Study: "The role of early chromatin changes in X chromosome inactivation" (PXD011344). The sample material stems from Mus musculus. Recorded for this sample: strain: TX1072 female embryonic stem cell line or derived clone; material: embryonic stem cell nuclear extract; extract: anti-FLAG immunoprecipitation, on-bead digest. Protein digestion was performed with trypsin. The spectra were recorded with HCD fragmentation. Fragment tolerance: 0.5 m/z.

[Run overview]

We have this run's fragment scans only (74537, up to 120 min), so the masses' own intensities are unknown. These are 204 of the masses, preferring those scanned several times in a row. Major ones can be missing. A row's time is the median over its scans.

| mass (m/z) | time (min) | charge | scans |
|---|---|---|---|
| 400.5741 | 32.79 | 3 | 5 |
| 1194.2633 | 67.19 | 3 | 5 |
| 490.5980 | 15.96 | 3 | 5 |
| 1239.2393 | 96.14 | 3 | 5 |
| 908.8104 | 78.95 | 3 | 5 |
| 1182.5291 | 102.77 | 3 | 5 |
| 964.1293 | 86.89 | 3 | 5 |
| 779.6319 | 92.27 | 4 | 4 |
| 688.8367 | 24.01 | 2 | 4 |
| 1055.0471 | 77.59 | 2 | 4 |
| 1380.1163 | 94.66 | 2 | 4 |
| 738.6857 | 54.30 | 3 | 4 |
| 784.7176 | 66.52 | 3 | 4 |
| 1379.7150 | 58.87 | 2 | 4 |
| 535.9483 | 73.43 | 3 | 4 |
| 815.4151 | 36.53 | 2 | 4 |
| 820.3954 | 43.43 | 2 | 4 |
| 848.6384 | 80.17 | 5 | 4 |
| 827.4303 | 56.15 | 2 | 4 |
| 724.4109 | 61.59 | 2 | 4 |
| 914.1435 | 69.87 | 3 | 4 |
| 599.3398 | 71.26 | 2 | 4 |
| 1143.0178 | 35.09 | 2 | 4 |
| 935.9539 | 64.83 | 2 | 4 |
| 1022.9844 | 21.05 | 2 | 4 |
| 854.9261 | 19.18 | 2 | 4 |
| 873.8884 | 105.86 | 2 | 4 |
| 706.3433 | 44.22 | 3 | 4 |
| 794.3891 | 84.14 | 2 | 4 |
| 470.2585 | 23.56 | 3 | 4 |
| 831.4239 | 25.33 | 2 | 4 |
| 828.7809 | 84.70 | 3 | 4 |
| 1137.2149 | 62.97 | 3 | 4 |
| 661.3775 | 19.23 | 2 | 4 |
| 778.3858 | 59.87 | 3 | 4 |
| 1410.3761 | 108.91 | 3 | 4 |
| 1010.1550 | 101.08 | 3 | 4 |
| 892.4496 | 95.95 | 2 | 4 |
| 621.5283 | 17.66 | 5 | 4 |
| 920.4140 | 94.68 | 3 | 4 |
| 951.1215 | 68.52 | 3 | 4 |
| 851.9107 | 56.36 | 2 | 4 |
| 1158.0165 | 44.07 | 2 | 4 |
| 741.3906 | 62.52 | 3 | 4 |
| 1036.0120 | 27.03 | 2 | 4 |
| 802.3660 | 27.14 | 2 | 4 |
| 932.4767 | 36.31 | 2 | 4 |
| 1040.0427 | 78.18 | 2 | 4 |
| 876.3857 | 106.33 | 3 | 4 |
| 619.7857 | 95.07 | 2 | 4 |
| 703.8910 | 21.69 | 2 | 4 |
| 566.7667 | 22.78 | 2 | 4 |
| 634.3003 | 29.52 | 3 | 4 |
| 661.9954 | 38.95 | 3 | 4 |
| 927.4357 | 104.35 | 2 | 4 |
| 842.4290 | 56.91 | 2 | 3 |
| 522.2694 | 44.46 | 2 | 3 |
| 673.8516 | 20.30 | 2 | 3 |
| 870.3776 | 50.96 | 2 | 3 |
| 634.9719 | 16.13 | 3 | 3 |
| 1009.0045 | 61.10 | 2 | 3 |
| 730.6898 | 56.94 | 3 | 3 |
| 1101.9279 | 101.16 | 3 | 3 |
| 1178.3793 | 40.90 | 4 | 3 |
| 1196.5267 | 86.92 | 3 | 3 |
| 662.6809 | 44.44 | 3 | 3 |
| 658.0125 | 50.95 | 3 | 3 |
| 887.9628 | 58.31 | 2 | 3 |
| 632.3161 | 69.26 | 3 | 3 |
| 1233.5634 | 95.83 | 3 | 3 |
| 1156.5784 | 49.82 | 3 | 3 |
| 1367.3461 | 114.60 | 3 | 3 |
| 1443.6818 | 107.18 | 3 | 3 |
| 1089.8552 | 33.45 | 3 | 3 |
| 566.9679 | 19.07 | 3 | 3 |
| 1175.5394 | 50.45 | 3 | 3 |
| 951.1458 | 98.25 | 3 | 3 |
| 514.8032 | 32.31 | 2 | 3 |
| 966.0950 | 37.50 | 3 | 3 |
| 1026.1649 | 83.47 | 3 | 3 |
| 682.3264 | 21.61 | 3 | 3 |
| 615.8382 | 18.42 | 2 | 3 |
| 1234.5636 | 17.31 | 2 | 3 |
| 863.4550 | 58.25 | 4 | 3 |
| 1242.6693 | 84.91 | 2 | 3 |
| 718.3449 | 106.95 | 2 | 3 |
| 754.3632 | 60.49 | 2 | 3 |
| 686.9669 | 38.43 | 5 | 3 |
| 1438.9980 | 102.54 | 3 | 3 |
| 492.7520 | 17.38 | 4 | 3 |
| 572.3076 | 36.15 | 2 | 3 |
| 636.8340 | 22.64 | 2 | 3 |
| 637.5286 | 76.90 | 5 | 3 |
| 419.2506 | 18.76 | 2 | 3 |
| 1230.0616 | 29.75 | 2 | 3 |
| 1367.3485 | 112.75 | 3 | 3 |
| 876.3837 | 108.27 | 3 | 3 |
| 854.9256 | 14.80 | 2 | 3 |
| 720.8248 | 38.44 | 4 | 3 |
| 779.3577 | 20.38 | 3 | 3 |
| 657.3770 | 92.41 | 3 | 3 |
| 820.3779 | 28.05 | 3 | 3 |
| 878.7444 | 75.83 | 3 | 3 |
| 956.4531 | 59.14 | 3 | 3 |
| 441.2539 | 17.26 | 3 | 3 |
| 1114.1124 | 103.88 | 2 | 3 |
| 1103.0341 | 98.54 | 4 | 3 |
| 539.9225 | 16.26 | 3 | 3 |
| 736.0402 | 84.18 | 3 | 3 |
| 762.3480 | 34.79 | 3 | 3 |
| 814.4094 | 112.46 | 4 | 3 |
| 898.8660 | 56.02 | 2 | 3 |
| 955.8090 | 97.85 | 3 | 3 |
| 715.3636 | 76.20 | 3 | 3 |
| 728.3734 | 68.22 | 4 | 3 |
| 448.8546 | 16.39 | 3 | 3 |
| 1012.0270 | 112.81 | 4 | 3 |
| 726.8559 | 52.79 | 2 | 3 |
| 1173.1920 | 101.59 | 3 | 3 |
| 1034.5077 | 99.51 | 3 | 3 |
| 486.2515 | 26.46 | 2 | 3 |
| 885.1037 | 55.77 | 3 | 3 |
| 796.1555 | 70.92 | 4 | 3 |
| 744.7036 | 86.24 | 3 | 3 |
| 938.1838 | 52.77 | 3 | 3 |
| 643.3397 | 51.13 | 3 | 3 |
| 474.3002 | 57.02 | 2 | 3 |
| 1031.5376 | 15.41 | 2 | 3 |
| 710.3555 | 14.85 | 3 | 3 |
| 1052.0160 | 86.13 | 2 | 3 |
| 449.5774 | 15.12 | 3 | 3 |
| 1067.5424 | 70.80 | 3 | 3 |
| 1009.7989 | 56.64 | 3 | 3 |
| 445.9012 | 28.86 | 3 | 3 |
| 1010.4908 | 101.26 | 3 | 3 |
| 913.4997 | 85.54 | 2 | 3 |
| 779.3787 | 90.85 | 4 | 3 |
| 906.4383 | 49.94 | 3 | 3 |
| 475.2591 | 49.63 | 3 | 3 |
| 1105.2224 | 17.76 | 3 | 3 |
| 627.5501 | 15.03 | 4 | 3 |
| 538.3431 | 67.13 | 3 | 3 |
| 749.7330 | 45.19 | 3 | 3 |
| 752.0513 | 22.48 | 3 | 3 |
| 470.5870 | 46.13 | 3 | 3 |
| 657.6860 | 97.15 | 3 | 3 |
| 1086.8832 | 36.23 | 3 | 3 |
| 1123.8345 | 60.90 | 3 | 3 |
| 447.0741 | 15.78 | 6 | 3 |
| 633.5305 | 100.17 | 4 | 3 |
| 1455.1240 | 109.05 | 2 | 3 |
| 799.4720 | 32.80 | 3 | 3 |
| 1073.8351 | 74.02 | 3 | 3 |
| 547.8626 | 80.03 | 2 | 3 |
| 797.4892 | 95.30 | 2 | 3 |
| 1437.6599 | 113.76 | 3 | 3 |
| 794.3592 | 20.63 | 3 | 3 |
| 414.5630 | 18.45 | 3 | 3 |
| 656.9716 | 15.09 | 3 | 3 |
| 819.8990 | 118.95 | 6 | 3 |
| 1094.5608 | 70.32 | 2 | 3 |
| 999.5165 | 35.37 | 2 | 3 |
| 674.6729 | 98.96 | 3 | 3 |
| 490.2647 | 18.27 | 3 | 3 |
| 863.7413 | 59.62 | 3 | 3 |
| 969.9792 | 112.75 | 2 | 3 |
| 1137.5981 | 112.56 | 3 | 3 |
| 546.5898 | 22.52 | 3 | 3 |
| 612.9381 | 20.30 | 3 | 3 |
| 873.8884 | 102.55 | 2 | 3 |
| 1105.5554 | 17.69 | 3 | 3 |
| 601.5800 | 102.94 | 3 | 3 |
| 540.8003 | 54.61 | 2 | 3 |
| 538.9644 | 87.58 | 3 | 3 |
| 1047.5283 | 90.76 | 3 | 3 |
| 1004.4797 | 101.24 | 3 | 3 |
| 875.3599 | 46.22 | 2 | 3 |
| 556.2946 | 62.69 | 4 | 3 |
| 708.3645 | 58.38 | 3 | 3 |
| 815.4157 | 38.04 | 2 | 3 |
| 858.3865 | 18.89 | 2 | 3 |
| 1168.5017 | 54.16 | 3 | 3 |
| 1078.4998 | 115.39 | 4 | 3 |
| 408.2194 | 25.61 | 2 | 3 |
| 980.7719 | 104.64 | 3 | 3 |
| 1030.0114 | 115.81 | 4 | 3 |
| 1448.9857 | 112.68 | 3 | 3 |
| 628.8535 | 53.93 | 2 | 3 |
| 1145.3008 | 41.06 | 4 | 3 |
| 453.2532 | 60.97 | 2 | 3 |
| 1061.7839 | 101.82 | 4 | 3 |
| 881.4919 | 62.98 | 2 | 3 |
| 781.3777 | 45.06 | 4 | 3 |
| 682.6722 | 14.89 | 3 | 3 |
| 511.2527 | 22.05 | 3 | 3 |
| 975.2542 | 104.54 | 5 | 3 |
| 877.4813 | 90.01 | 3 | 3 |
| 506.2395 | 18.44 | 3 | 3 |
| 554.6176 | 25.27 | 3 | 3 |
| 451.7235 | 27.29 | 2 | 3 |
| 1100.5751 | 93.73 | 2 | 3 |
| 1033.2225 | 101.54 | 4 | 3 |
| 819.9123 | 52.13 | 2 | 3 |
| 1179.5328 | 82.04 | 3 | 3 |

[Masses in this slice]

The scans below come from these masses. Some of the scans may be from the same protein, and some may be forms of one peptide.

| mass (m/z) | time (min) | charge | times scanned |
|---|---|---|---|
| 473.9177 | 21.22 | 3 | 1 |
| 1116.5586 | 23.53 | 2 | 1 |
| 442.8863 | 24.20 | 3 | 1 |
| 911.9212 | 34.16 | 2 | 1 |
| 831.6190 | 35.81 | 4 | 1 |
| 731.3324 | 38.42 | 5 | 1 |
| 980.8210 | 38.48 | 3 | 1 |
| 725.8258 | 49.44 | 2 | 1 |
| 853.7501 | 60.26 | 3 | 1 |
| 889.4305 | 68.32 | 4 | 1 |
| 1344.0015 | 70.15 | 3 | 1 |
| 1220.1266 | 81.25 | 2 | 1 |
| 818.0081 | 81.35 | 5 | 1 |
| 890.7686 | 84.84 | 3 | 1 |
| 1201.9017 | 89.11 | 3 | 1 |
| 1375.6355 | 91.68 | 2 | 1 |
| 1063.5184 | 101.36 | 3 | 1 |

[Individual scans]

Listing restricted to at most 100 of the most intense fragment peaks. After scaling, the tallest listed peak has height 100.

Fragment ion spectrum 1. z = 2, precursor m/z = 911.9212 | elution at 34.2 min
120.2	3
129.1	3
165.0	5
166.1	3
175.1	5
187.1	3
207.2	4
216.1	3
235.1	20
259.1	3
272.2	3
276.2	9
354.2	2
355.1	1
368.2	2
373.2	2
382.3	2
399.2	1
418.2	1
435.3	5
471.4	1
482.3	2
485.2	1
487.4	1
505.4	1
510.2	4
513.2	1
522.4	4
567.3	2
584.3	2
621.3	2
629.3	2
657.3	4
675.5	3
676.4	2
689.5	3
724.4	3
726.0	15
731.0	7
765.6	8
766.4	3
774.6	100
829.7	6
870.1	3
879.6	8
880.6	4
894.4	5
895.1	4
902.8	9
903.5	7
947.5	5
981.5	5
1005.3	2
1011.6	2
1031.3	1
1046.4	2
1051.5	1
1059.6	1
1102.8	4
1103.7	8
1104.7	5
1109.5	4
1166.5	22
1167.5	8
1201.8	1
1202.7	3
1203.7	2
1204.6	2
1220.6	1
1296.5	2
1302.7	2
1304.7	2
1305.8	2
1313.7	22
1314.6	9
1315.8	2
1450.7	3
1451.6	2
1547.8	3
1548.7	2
Peak identities:
| m/z | ion |
|---|---|
| 175.1 | y(1) |
| 435.3 | y(3) |
| 522.4 | y(4) |
| 724.4 | y(6) |
| 981.5 | y(8) |
| 1109.5 | y(9) |
| 1166.5 | y(10) |
| 1313.7 | y(11) |
| 1450.7 | y(12) |
| 726.0 | y(12)^2 |
| 1547.8 | y(13) |
| 774.6 | y(13)^2 |
| 276.2 | b(2) |
| 373.2 | b(3) |
| 510.2 | b(4) |
| 657.3 | b(5) |
| 259.1 | b(2)-NH3 |
| 482.3 | a(4) |
| 629.3 | a(5) |
| 902.8 | precursor-H2O^2 |
| 1167.5 | y(10) isotope |
| 1314.6 | y(11) isotope |
| 1451.6 | y(12) isotope |
| 1548.7 | y(13) isotope |
Sequence: FQPHFGQQECVSPYR
Match confidence: 99%

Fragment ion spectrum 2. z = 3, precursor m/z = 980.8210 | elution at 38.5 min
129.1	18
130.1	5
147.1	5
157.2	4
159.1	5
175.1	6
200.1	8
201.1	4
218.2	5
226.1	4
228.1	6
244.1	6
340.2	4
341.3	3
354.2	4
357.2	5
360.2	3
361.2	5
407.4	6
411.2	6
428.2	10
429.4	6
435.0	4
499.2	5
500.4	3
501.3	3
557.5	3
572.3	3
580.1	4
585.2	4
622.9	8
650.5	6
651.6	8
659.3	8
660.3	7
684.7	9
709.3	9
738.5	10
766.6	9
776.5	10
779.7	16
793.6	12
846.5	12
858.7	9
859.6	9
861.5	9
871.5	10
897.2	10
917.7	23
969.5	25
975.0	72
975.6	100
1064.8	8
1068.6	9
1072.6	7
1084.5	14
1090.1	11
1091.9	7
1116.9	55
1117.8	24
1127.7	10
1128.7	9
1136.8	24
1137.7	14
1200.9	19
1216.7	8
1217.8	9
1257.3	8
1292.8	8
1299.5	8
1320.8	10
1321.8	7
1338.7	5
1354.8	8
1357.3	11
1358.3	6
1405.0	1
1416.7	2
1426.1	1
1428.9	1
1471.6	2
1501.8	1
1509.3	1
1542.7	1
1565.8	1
Peak identities:
| m/z | ion |
|---|---|
| 147.1 | y(1) |
| 361.2 | y(3) |
| 407.4 | y(7)^2 |
| 1299.5 | y(11) |
| 650.5 | y(11)^2 |
| 1136.8 | y(19)^2 |
| 1200.9 | y(20)^2 |
| 1257.3 | y(21)^2 |
| 1292.8 | y(22)^2 |
| 1357.3 | y(23)^2 |
| 228.1 | b(2) |
| 357.2 | b(3) |
| 428.2 | b(4) |
| 1064.8 | b(18)^2 |
| 129.1 | y(1)-H2O |
| 897.2 | y(15)-H2O^2 |
| 1127.7 | y(19)-H2O^2 |
| 340.2 | b(3)-NH3 |
| 411.2 | b(4)-NH3 |
| 200.1 | a(2) |
| 1216.7 | a(11) |
| 975.0 | precursor-H2O^3 |
| 975.6 | precursor-NH3^3 |
Sequence: QVEALKMENSNLRQELEDNSNHLTK
Match confidence: 90%

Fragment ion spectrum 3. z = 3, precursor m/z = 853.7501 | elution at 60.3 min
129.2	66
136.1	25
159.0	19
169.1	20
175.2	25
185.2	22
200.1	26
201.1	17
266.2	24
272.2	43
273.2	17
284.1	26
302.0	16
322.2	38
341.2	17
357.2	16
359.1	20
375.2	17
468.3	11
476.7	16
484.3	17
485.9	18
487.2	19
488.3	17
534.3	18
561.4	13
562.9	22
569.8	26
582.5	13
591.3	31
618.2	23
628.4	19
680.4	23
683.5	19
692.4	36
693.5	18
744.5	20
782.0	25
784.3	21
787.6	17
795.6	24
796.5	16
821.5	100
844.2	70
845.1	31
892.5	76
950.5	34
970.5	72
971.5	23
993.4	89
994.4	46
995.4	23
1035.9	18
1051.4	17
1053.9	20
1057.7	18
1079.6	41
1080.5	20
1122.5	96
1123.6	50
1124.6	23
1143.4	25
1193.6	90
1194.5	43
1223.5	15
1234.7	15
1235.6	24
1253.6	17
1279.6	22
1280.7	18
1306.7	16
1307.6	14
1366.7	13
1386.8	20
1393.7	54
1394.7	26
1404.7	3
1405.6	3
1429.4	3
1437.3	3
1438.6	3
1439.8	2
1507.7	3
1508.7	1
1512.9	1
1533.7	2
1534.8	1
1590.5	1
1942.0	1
Peak identities:
| m/z | ion |
|---|---|
| 175.2 | y(1) |
| 375.2 | y(3) |
| 488.3 | y(4) |
| 591.3 | y(5) |
| 692.4 | y(6) |
| 821.5 | y(7) |
| 892.5 | y(8) |
| 993.4 | y(9) |
| 1122.5 | y(10) |
| 1193.6 | y(11) |
| 1306.7 | y(12) |
| 1393.7 | y(13) |
| 795.6 | y(15)^2 |
| 159.0 | b(2) |
| 359.1 | b(4) |
| 487.2 | b(5) |
| 970.5 | b(10) |
| 485.9 | b(10)^2 |
| 534.3 | b(11)^2 |
| 1253.6 | b(13) |
| 1366.7 | b(14) |
| 784.3 | b(16)^2 |
| 357.2 | y(3)-H2O |
| 341.2 | b(4)-H2O |
| 1235.6 | b(13)-H2O |
| 693.5 | y(6) isotope |
| 971.5 | b(10) isotope |
| 994.4 | y(9) isotope |
| 1123.6 | y(10) isotope |
| 1194.5 | y(11) isotope |
| 1307.6 | y(12) isotope |
| 1394.7 | y(13) isotope |
Sequence: GTEAKPGQSNPVSIAETAETCIAER
Match confidence: 99%

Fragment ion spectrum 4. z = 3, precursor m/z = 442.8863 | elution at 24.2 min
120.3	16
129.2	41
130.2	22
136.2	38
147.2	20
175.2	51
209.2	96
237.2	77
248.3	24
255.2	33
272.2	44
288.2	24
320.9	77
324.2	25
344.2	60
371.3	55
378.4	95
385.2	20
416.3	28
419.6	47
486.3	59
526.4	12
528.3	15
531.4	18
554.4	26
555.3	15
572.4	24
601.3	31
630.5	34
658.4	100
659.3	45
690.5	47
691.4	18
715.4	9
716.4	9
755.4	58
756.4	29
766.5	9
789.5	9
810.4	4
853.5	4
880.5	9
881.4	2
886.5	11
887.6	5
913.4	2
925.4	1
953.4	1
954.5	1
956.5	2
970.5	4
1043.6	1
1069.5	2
Peak identities:
| m/z | ion |
|---|---|
| 175.2 | y(1) |
| 272.2 | y(2) |
| 371.3 | y(3) |
| 486.3 | y(4) |
| 601.3 | y(5) |
| 658.4 | y(6) |
| 755.4 | y(7) |
| 378.4 | y(7)^2 |
| 237.2 | b(2) |
| 324.2 | b(3) |
| 572.4 | b(5) |
| 956.5 | b(9) |
| 528.3 | b(10)^2 |
| 255.2 | y(2)-NH3 |
| 554.4 | b(5)-H2O |
| 209.2 | a(2) |
| 120.3 | imm(F) |
| 659.3 | y(6) isotope |
| 756.4 | y(7) isotope |
Sequence: HVSFTPGDDVPR
Match confidence: 99%

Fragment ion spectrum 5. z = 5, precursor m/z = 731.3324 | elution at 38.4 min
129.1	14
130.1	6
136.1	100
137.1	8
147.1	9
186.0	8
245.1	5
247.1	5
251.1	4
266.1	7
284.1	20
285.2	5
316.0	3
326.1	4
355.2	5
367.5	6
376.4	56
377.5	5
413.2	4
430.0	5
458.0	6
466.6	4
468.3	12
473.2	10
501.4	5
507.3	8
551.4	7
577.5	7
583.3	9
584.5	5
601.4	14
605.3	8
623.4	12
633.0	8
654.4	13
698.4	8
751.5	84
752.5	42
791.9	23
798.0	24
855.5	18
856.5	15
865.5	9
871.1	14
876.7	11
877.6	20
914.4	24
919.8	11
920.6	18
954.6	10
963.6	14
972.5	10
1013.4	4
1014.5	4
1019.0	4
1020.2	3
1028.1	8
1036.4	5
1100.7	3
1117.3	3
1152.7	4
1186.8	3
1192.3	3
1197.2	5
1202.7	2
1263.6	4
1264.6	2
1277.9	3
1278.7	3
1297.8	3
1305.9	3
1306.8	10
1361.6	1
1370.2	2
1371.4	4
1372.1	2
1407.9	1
Peak identities:
| m/z | ion |
|---|---|
| 147.1 | y(1) |
| 284.1 | y(2) |
| 355.2 | y(3) |
| 468.3 | y(4) |
| 583.3 | y(5) |
| 654.4 | y(6) |
| 751.5 | y(7) |
| 376.4 | y(7)^2 |
| 914.4 | y(8) |
| 972.5 | y(17)^2 |
| 473.2 | b(4) |
| 601.4 | b(5) |
| 698.4 | b(6) |
| 1013.4 | b(9) |
| 507.3 | b(9)^2 |
| 1263.6 | b(11) |
| 855.5 | b(15)^2 |
| 919.8 | b(16)^2 |
| 871.1 | b(23)^3 |
| 1370.2 | b(24)^2 |
| 266.1 | y(2)-H2O |
| 954.6 | b(17)-H2O^2 |
| 186.0 | a(2) |
| 129.1 | a(1) or y(1)-H2O |
| 798.0 | b(14)^2 or b(21)^3 |
| 963.6 | b(17)^2 or y(17)-H2O^2 |
| 136.1 | imm(Y) |
| 752.5 | y(7) isotope |
| 1264.6 | b(11) isotope |
Sequence: RGQMKPSVESYSEDDESKFCSYGQYPADLAHK
Match confidence: 99%

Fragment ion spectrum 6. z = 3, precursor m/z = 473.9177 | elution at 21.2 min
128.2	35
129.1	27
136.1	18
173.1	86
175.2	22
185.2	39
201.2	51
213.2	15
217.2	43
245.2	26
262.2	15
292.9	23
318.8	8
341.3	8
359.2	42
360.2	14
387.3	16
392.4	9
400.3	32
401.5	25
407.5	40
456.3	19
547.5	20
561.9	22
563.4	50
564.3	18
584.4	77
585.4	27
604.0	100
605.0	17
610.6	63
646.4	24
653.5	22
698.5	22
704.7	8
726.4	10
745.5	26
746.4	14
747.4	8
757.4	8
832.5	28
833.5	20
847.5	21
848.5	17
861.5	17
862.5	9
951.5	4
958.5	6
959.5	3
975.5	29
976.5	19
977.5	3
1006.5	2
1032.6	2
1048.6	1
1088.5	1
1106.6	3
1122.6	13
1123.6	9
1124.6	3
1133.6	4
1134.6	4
Peak identities:
| m/z | ion |
|---|---|
| 400.3 | y(3) |
| 584.4 | y(5) |
| 292.9 | y(5)^2 |
| 698.5 | y(6) |
| 861.5 | y(7) |
| 975.5 | y(8) |
| 1122.6 | y(9) |
| 561.9 | y(9)^2 |
| 610.6 | y(10)^2 |
| 407.5 | y(10)^3 |
| 201.2 | b(2) |
| 958.5 | y(8)-NH3 |
| 173.1 | a(2) |
| 136.1 | imm(Y) |
| 585.4 | y(5) isotope |
| 862.5 | y(7) isotope |
| 959.5 | y(8)-NH3 isotope |
| 976.5 | y(8) isotope |
| 1123.6 | y(9) isotope |
Sequence: VTPFNYNPSPRK
Match confidence: 99%

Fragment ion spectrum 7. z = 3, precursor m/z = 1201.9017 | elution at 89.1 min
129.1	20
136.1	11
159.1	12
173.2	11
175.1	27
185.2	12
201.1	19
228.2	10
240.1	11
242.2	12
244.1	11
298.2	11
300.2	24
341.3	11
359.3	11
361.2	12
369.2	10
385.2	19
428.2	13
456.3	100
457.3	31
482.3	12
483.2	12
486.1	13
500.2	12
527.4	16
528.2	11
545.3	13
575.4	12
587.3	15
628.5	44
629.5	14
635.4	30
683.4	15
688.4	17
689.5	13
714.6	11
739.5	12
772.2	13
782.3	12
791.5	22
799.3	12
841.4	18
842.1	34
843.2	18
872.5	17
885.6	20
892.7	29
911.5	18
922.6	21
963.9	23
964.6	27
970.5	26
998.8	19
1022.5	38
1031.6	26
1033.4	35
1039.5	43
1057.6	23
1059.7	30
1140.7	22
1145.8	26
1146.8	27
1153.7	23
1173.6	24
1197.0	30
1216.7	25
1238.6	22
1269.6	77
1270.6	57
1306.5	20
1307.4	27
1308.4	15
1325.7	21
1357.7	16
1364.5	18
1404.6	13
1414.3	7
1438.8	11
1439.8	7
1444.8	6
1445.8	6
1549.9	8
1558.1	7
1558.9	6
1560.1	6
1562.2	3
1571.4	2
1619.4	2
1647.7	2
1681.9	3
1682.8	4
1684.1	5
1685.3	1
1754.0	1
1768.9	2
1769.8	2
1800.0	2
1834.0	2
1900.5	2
Peak identities:
| m/z | ion |
|---|---|
| 175.1 | y(1) |
| 456.3 | y(4) |
| 587.3 | y(5) |
| 688.4 | y(6) |
| 970.5 | y(9) |
| 1057.6 | y(10) |
| 1269.6 | y(12) |
| 635.4 | y(12)^2 |
| 1681.9 | y(16) |
| 841.4 | y(16)^2 |
| 1768.9 | y(17) |
| 201.1 | b(2) |
| 545.3 | b(6) |
| 1364.5 | b(14) |
| 1834.0 | b(19) |
| 1039.5 | y(10)-H2O |
| 428.2 | b(5)-H2O |
| 527.4 | b(6)-H2O |
| 173.2 | a(2) |
| 244.1 | y(2)-H2O or a(3) |
| 341.3 | b(4)-H2O or y(3)-H2O |
| 359.3 | y(3) or b(4) |
| 457.3 | y(4) isotope |
| 1270.6 | y(12) isotope |
| 1682.8 | y(16) isotope |
| 1769.8 | y(17) isotope |
Sequence: SIASSVQSEPCSGMVSGIISPSDLPDSPGQTMPPSR at M+2
Match confidence: 90%

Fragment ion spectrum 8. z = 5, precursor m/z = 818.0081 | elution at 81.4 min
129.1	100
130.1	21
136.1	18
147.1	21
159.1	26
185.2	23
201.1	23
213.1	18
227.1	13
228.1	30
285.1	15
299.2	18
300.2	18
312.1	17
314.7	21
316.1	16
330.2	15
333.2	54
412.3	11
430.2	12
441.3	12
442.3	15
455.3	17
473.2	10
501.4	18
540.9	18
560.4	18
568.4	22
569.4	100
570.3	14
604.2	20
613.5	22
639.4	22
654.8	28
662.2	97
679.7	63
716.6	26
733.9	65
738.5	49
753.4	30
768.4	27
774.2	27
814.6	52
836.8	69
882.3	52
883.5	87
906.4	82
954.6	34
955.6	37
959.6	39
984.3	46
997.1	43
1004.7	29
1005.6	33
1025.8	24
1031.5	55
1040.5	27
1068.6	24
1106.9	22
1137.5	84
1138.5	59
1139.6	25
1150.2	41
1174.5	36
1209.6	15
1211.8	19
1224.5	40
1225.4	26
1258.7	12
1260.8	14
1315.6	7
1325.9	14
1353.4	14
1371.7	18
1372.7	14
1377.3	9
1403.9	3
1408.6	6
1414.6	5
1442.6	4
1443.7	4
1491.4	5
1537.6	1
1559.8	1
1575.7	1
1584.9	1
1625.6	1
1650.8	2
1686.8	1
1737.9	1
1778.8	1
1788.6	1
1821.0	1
Peak identities:
| m/z | ion |
|---|---|
| 147.1 | y(1) |
| 333.2 | y(2) |
| 1040.5 | y(8) |
| 1137.5 | y(9) |
| 569.4 | y(9)^2 |
| 1224.5 | y(10) |
| 1371.7 | y(11) |
| 1442.6 | y(12) |
| 1004.7 | y(17)^2 |
| 1260.8 | y(21)^2 |
| 959.6 | y(24)^3 |
| 997.1 | y(25)^3 |
| 1068.6 | y(27)^3 |
| 1106.9 | y(28)^3 |
| 1150.2 | y(29)^3 |
| 228.1 | b(2) |
| 285.1 | b(3) |
| 455.3 | b(5) |
| 568.4 | b(6) |
| 639.4 | b(7) |
| 768.4 | b(8) |
| 883.5 | b(9) |
| 442.3 | b(9)^2 |
| 1325.9 | b(13) |
| 836.8 | b(23)^3 |
| 882.3 | b(24)^3 |
| 129.1 | y(1)-H2O |
| 316.1 | y(2)-NH3 |
| 430.2 | y(3)-H2O |
| 1315.6 | y(22)-H2O^2 |
| 814.6 | precursor-H2O^5 |
| 159.1 | imm(W) |
| 1138.5 | y(9) isotope |
| 1225.4 | y(10) isotope |
| 1372.7 | y(11) isotope |
| 1443.7 | y(12) isotope |
Sequence: KVGGILAEDLTLDLKDLQRPDSEHAFSPDSENFDWK
Match confidence: 99%

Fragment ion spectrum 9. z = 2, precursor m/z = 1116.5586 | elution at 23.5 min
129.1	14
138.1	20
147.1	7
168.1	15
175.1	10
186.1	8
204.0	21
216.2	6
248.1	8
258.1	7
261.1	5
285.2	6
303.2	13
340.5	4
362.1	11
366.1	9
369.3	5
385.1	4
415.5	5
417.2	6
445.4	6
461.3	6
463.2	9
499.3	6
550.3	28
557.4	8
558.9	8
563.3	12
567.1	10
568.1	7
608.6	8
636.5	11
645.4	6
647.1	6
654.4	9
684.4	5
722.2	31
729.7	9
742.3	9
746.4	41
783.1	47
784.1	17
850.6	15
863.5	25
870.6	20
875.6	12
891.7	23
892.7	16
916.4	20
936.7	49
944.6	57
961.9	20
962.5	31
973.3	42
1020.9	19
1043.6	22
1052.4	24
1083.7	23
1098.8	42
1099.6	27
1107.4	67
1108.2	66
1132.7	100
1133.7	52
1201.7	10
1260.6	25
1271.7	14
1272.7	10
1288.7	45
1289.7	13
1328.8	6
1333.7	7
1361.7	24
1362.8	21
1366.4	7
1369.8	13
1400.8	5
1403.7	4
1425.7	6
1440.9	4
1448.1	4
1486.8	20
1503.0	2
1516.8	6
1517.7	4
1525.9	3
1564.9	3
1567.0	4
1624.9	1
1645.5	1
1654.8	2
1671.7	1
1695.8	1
Peak identities:
| m/z | ion |
|---|---|
| 248.1 | y(2) |
| 362.1 | y(3) |
| 463.2 | y(4) |
| 550.3 | y(5) |
| 746.4 | y(7) |
| 944.6 | y(9) |
| 1272.7 | y(12) |
| 1369.8 | y(13) |
| 1525.9 | y(14) |
| 936.7 | y(18)^2 |
| 175.1 | b(2) |
| 863.5 | b(9) |
| 1288.7 | b(13) |
| 1486.8 | b(15) |
| 1043.6 | b(21)^2 |
| 129.1 | y(1)-H2O |
| 445.4 | y(4)-H2O |
| 1271.7 | b(13)-NH3 |
| 1107.4 | precursor-H2O^2 |
| 1289.7 | b(13) isotope |
Sequence: SSADSTSARPSQIPTPVSTNTK
Match confidence: 99%

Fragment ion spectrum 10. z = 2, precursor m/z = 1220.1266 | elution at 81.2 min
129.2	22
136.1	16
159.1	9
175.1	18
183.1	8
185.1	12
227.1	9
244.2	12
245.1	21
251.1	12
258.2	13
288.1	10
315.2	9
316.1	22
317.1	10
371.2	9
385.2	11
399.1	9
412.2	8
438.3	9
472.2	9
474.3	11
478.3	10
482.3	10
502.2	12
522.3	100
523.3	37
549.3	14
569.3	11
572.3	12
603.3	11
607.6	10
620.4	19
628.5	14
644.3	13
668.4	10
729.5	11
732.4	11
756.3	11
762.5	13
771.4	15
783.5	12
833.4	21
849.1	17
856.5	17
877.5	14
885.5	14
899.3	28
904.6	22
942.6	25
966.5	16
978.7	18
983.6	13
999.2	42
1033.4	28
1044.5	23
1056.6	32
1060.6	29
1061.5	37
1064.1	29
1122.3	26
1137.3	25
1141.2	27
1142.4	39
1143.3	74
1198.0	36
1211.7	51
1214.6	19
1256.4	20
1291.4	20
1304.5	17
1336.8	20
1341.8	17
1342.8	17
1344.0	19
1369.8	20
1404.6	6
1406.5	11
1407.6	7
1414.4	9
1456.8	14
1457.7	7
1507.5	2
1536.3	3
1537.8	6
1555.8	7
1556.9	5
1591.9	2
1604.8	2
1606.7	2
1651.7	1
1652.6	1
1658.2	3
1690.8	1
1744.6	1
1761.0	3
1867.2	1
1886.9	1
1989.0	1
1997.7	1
Peak identities:
| m/z | ion |
|---|---|
| 175.1 | y(1) |
| 478.3 | y(4) |
| 549.3 | y(5) |
| 620.4 | y(6) |
| 762.5 | y(8) |
| 833.4 | y(9) |
| 904.6 | y(10) |
| 1369.8 | y(14) |
| 1456.8 | y(15) |
| 1555.8 | y(16) |
| 999.2 | y(21)^2 |
| 1064.1 | y(22)^2 |
| 185.1 | b(2) |
| 771.4 | b(8) |
| 983.6 | b(10) |
| 1606.7 | b(16) |
| 244.2 | y(2)-H2O |
| 245.1 | y(2)-NH3 |
| 603.3 | y(6)-NH3 |
| 1537.8 | y(16)-H2O |
| 482.3 | b(5)-NH3 |
| 966.5 | b(10)-NH3 |
| 856.5 | a(9) |
| 1457.7 | y(15) isotope |
| 1556.9 | y(16) isotope |
Sequence: AIQEGANSIVSSLHQAAAAAACLSR
Match confidence: 98%

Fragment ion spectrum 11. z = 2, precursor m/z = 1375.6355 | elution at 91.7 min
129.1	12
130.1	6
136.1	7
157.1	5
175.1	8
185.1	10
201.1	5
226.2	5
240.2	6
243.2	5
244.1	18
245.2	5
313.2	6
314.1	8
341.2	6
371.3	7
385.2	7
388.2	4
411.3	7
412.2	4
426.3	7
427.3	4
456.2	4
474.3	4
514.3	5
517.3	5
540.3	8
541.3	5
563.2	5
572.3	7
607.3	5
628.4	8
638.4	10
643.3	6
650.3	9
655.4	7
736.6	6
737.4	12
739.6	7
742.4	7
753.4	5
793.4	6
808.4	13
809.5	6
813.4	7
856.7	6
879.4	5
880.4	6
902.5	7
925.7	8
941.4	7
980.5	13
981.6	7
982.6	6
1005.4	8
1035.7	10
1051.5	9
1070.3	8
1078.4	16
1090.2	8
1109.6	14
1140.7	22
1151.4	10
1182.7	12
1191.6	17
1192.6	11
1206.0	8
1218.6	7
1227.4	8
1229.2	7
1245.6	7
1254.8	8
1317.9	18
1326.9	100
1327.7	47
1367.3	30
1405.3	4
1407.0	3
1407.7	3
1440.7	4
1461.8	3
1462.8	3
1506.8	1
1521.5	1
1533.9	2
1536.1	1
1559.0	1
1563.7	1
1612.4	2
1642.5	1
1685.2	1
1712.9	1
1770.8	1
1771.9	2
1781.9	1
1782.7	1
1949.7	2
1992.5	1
Peak identities:
| m/z | ion |
|---|---|
| 244.1 | y(2) |
| 411.3 | y(3) |
| 638.4 | y(5) |
| 753.4 | y(6) |
| 980.5 | y(8) |
| 1005.4 | y(17)^2 |
| 185.1 | b(2) |
| 314.1 | b(3) |
| 385.2 | b(4) |
| 514.3 | b(5) |
| 742.4 | b(7) |
| 813.4 | b(8) |
| 941.4 | b(9) |
| 1191.6 | b(11) |
| 1407.7 | b(13) |
| 1770.8 | b(16) |
| 129.1 | y(1)-H2O |
| 226.2 | y(2)-H2O |
| 313.2 | y(3)-H3PO4 |
| 426.3 | y(4)-H3PO4 |
| 540.3 | y(5)-H3PO4 |
| 655.4 | y(6)-H3PO4 |
| 1245.6 | y(11)-H3PO4 |
| 1461.8 | y(13)-H3PO4 |
| 157.1 | a(2) |
| 1078.4 | b(10) or y(9)-NH3 |
| 1326.9 | precursor-H3PO4^2 |
| 981.6 | y(8) isotope |
| 1192.6 | b(11) isotope |
| 1462.8 | y(13)-H3PO4 isotope |
Sequence: ALEAELDAQHLSETFDNIDNLS[+79.9663]PK
Match confidence: 98%

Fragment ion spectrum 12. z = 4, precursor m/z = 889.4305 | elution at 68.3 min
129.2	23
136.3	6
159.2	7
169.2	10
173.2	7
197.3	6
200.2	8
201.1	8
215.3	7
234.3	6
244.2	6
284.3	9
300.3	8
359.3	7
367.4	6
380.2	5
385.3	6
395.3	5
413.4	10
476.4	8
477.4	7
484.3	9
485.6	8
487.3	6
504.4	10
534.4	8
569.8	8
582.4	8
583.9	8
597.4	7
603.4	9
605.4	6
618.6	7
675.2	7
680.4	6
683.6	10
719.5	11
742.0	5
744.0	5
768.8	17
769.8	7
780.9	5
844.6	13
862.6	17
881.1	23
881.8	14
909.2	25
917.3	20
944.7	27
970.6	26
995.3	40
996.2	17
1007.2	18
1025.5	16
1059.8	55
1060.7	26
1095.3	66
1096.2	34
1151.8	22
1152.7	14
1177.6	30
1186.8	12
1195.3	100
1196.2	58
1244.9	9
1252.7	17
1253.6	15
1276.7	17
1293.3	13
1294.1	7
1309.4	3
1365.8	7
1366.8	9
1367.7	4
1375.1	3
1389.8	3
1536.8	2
Compared with scan 3, this peptide measures about 995.46 Da heavier. The peaks in common include that scan's b(2), b(4), b(5), b(10), b(11)^2 and b(14). Moved by the same mass, divided by the ion's charge: scan 3's y(15)^2 to 1293.3 (y(25)^2 here).
Peak identities:
| m/z | ion |
|---|---|
| 234.3 | y(2) |
| 582.4 | y(6) |
| 844.6 | y(16)^2 |
| 909.2 | y(17)^2 |
| 944.7 | y(18)^2 |
| 995.3 | y(19)^2 |
| 1059.8 | y(20)^2 |
| 1095.3 | y(21)^2 |
| 1151.8 | y(22)^2 |
| 1195.3 | y(23)^2 |
| 1244.9 | y(24)^2 |
| 1293.3 | y(25)^2 |
| 862.6 | y(25)^3 |
| 159.2 | b(2) |
| 359.3 | b(4) |
| 487.3 | b(5) |
| 244.2 | b(5)^2 |
| 385.3 | b(8)^2 |
| 970.6 | b(10) |
| 534.4 | b(11)^2 |
| 583.9 | b(12)^2 |
| 1366.8 | b(14) |
| 719.5 | b(15)^2 |
| 881.8 | b(26)^3 |
| 129.2 | y(1)-H2O |
| 1367.7 | b(14) isotope |
Sequence: GTEAKPGQSNPVSIAETAETCIAERTPFSSSSSSK
Match confidence: 99%

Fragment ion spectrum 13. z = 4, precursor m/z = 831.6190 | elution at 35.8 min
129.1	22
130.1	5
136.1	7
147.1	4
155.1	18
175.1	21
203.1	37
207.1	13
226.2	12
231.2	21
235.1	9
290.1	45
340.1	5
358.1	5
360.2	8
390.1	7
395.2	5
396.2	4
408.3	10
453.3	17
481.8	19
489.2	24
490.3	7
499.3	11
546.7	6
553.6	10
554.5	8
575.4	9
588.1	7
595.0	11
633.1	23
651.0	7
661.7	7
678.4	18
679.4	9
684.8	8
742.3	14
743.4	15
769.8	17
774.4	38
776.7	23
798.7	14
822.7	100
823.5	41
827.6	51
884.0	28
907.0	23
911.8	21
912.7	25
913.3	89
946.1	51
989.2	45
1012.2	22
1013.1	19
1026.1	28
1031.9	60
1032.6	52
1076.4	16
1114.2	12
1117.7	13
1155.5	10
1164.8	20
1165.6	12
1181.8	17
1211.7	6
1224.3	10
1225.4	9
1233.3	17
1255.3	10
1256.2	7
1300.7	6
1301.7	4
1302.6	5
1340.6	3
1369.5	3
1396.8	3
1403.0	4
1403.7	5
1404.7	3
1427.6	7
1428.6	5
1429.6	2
Peak identities:
| m/z | ion |
|---|---|
| 175.1 | y(1) |
| 290.1 | y(2) |
| 575.4 | y(5) |
| 678.4 | y(6) |
| 408.3 | y(7)^2 |
| 481.8 | y(8)^2 |
| 769.8 | y(14)^2 |
| 595.0 | y(16)^3 |
| 633.1 | y(17)^3 |
| 1114.2 | y(20)^2 |
| 1164.8 | y(21)^2 |
| 1233.3 | y(22)^2 |
| 822.7 | y(22)^3 |
| 884.0 | y(24)^3 |
| 946.1 | y(26)^3 |
| 989.2 | y(27)^3 |
| 1031.9 | y(28)^3 |
| 231.2 | b(2) |
| 360.2 | b(3) |
| 489.2 | b(4) |
| 1427.6 | b(13) |
| 1181.8 | b(22)^2 |
| 1255.3 | b(23)^2 |
| 1012.2 | b(28)^3 |
| 1155.5 | y(21)-H2O^2 |
| 203.1 | a(2) |
| 490.3 | b(4) isotope |
| 679.4 | y(6) isotope |
| 1428.6 | b(13) isotope |
Sequence: VMEEVSAIHTSQDDRSSASTTEFHCVADDR
Match confidence: 99%

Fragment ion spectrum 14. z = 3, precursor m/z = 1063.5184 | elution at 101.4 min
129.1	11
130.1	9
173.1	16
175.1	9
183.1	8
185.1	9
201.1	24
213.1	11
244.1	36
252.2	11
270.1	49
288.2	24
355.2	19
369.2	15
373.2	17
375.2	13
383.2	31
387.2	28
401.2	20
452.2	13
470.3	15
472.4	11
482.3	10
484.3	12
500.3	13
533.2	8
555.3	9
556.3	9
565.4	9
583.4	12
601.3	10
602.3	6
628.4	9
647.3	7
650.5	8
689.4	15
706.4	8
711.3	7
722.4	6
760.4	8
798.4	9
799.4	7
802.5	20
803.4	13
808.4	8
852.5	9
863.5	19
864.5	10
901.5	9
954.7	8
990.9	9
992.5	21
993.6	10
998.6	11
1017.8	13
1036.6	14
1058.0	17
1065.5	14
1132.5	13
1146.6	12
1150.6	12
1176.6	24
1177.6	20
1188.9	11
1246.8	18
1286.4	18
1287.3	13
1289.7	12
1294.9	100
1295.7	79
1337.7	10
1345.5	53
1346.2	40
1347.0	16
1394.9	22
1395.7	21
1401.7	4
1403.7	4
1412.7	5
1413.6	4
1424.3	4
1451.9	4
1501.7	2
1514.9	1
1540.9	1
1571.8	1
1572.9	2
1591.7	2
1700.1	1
Peak identities:
| m/z | ion |
|---|---|
| 244.1 | y(2) |
| 375.2 | y(3) |
| 533.2 | y(5) |
| 647.3 | y(6) |
| 760.4 | y(7) |
| 992.5 | y(9) |
| 1176.6 | y(11) |
| 1289.7 | y(12) |
| 1188.9 | y(22)^2 |
| 1294.9 | y(24)^2 |
| 1345.5 | y(25)^2 |
| 1394.9 | y(26)^2 |
| 201.1 | b(2) |
| 288.2 | b(3) |
| 401.2 | b(4) |
| 500.3 | b(5) |
| 601.3 | b(6) |
| 129.1 | y(1)-H2O |
| 722.4 | y(14)-H2O^2 |
| 1572.9 | y(15)-H2O |
| 1065.5 | y(20)-H2O^2 |
| 183.1 | b(2)-H2O |
| 270.1 | b(3)-H2O |
| 383.2 | b(4)-H2O |
| 482.3 | b(5)-H2O |
| 583.4 | b(6)-H2O |
| 173.1 | a(2) |
| 373.2 | a(4) |
| 472.4 | a(5) |
| 863.5 | y(8) or y(24)^3 |
| 993.6 | y(9) isotope |
| 1177.6 | y(11) isotope |
Sequence: ISSIVTPDLDDNKAEEGDILAECINSAMPK
Match confidence: 99%

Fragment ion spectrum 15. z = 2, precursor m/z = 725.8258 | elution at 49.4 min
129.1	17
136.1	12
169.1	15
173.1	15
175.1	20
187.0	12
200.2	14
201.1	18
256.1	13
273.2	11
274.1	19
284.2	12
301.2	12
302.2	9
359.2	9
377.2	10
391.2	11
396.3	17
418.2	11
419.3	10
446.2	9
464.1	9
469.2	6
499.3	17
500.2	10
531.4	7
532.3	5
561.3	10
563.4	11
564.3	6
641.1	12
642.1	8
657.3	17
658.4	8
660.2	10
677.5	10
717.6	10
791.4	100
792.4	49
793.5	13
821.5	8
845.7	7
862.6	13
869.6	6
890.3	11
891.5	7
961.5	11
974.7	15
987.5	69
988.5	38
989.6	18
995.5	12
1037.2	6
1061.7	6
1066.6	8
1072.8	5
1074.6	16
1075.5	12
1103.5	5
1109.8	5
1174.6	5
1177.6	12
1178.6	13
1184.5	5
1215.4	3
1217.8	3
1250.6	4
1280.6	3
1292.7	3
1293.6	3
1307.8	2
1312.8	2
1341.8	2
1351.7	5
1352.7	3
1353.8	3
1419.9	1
Peak identities:
| m/z | ion |
|---|---|
| 175.1 | y(1) |
| 419.3 | y(3) |
| 563.4 | y(5) |
| 791.4 | y(7) |
| 396.3 | y(7)^2 |
| 890.3 | y(8) |
| 987.5 | y(9) |
| 1074.6 | y(10) |
| 1177.6 | y(11) |
| 274.1 | b(3) |
| 377.2 | b(4) |
| 464.1 | b(5) |
| 561.3 | b(6) |
| 660.2 | b(7) |
| 256.1 | b(3)-H2O |
| 359.2 | b(4)-H2O |
| 446.2 | b(5)-H2O or y(8)^2 |
| 792.4 | y(7) isotope |
| 891.5 | y(8) isotope |
| 988.5 | y(9) isotope |
| 1075.5 | y(10) isotope |
Sequence: SGECSPVPMGSFPR
Match confidence: 99%

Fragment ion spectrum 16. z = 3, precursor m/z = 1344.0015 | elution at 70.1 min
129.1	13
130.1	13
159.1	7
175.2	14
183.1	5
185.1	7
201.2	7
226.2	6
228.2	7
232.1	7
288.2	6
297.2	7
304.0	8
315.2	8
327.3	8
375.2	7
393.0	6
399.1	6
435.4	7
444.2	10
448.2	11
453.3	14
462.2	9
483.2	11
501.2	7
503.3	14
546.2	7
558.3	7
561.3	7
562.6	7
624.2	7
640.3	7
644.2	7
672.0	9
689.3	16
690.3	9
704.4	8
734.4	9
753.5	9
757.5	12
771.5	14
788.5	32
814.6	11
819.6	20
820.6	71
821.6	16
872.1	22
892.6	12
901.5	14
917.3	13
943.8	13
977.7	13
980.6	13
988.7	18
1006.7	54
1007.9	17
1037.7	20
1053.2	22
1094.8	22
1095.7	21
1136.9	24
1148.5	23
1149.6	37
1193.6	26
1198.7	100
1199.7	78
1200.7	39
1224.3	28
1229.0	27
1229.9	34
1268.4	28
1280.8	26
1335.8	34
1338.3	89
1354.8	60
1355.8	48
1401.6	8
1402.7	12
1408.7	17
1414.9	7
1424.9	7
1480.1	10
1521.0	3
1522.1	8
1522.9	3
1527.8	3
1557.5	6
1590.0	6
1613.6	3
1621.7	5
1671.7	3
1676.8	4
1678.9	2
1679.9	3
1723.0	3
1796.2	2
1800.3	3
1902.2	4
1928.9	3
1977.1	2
Compared with scan 3, the neutral mass is about 1470.75 Da heavier. Recurring here: that scan's y(1), y(3), y(8) and y(11).
Peak identities:
| m/z | ion |
|---|---|
| 175.2 | y(1) |
| 304.0 | y(2) |
| 375.2 | y(3) |
| 892.6 | y(8) |
| 1193.6 | y(11) |
| 1590.0 | y(15) |
| 1977.1 | y(19) |
| 1037.7 | y(20)^2 |
| 1136.9 | y(22)^2 |
| 1280.8 | y(25)^2 |
| 1408.7 | y(27)^2 |
| 1522.1 | y(29)^2 |
| 1557.5 | y(30)^2 |
| 1621.7 | y(31)^2 |
| 1671.7 | y(32)^2 |
| 1902.2 | y(36)^2 |
| 1268.4 | y(36)^3 |
| 228.2 | b(2) |
| 315.2 | b(3) |
| 462.2 | b(4) |
| 561.3 | b(5) |
| 689.3 | b(6) |
| 788.5 | b(7) |
| 917.3 | b(8) |
| 672.0 | b(12)^2 |
| 1527.8 | b(14) |
| 704.4 | b(20)^3 |
| 814.6 | b(23)^3 |
| 1335.8 | y(26)-H2O^2 |
| 297.2 | b(3)-H2O |
| 444.2 | b(4)-H2O |
| 771.5 | b(7)-NH3 |
| 988.7 | b(9) or y(19)^2 |
| 1338.3 | precursor-H2O^3 |
| 690.3 | b(6) isotope |
Sequence: LNSFVQVEAPEQKGTEAKPGQ[+0.9840]SNPVSIAETAETCIAER
Match confidence: 50%
Competing matches: LNSFVQVEAPEQKGTEAKPGQSN[+0.9840]PVSIAETAETCIAER, 40%

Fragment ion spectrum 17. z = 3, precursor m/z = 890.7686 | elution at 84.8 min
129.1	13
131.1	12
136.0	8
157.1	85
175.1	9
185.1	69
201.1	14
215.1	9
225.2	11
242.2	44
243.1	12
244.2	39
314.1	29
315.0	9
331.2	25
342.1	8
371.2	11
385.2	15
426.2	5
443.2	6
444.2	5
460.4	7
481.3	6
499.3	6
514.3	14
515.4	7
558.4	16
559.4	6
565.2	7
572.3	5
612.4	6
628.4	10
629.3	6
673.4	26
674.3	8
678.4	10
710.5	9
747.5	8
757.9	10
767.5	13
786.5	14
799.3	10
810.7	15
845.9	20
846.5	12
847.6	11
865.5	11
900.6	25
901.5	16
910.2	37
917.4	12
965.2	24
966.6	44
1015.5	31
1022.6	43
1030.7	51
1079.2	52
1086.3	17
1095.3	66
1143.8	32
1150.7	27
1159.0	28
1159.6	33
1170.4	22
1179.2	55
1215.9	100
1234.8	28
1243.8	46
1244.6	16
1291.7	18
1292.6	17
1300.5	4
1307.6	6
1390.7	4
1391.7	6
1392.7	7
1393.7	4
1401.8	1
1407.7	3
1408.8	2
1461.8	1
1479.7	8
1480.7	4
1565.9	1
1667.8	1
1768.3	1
Compared with scan 11, the neutral mass is about 79.97 Da lighter. Shared peaks include scan 11's b(2), b(3), b(4), b(5), b(13) and y(2). Moved by the same mass, divided by the ion's charge: scan 11's y(3) to 331.2, y(5) to 558.4, y(6) to 673.4, y(8) to 900.6, y(17)^2 to 965.2.
Peak identities:
| m/z | ion |
|---|---|
| 244.2 | y(2) |
| 331.2 | y(3) |
| 558.4 | y(5) |
| 673.4 | y(6) |
| 786.5 | y(7) |
| 900.6 | y(8) |
| 1015.5 | y(9) |
| 1392.7 | y(12) |
| 1479.7 | y(13) |
| 865.5 | y(15)^2 |
| 965.2 | y(17)^2 |
| 1022.6 | y(18)^2 |
| 1079.2 | y(19)^2 |
| 1143.8 | y(20)^2 |
| 1179.2 | y(21)^2 |
| 1243.8 | y(22)^2 |
| 185.1 | b(2) |
| 314.1 | b(3) |
| 385.2 | b(4) |
| 514.3 | b(5) |
| 1407.7 | b(13) |
| 129.1 | y(1)-H2O |
| 426.2 | y(4)-H2O |
| 1390.7 | b(13)-NH3 |
| 157.1 | a(2) |
| 559.4 | y(5) isotope |
| 674.3 | y(6) isotope |
| 901.5 | y(8) isotope |
| 1393.7 | y(12) isotope |
| 1408.8 | b(13) isotope |
| 1480.7 | y(13) isotope |
Sequence: ALEAELDAQHLSETFDNIDNLSPK
Match confidence: 99%

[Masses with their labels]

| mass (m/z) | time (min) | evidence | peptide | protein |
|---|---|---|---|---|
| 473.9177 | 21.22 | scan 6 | VTPFNYNPSPRK | Apc |
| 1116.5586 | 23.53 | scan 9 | SSADSTSARPSQIPTPVSTNTK | Apc |
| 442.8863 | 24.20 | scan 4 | HVSFTPGDDVPR | Apc |
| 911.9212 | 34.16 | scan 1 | FQPHFGQQECVSPYR | Apc |
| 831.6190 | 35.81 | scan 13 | VMEEVSAIHTSQDDRSSASTTEFHCVADDR | Apc |
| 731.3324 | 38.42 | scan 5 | RGQMKPSVESYSEDDESKFCSYGQYPADLAHK | Apc |
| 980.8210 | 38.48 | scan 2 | QVEALKMENSNLRQELEDNSNHLTK | Apc |
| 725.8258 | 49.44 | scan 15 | SGECSPVPMGSFPR | Apc |
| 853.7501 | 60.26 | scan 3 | GTEAKPGQSNPVSIAETAETCIAER | Apc |
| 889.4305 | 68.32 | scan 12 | GTEAKPGQSNPVSIAETAETCIAERTPFSSSSSSK | Apc |
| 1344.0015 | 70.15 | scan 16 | LNSFVQVEAPEQKGTEAKPGQ[+0.9840]SNPVSIAETAETCIAER (site uncertain) | Apc |
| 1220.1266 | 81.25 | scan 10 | AIQEGANSIVSSLHQAAAAAACLSR | Apc |
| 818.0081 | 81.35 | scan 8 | KVGGILAEDLTLDLKDLQRPDSEHAFSPDSENFDWK | a variant or close relative of Apc |
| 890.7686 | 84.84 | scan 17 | ALEAELDAQHLSETFDNIDNLSPK | Apc |
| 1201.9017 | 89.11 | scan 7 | SIASSVQSEPCSGMVSGIISPSDLPDSPGQTMPPSR at M+2 | Apc |
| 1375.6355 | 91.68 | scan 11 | ALEAELDAQHLSETFDNIDNLS[+79.9663]PK | Apc |
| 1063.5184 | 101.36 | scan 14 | ISSIVTPDLDDNKAEEGDILAECINSAMPK | Apc |

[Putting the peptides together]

- Scans 1, 2, 3, 4, 5, 6, 7, 8, 9, 10, 11, 12, 13, 14, 15, 16 and 17: 16 peptides of Adenomatous polyposis coli protein (Apc, Q61315) or of its close relatives.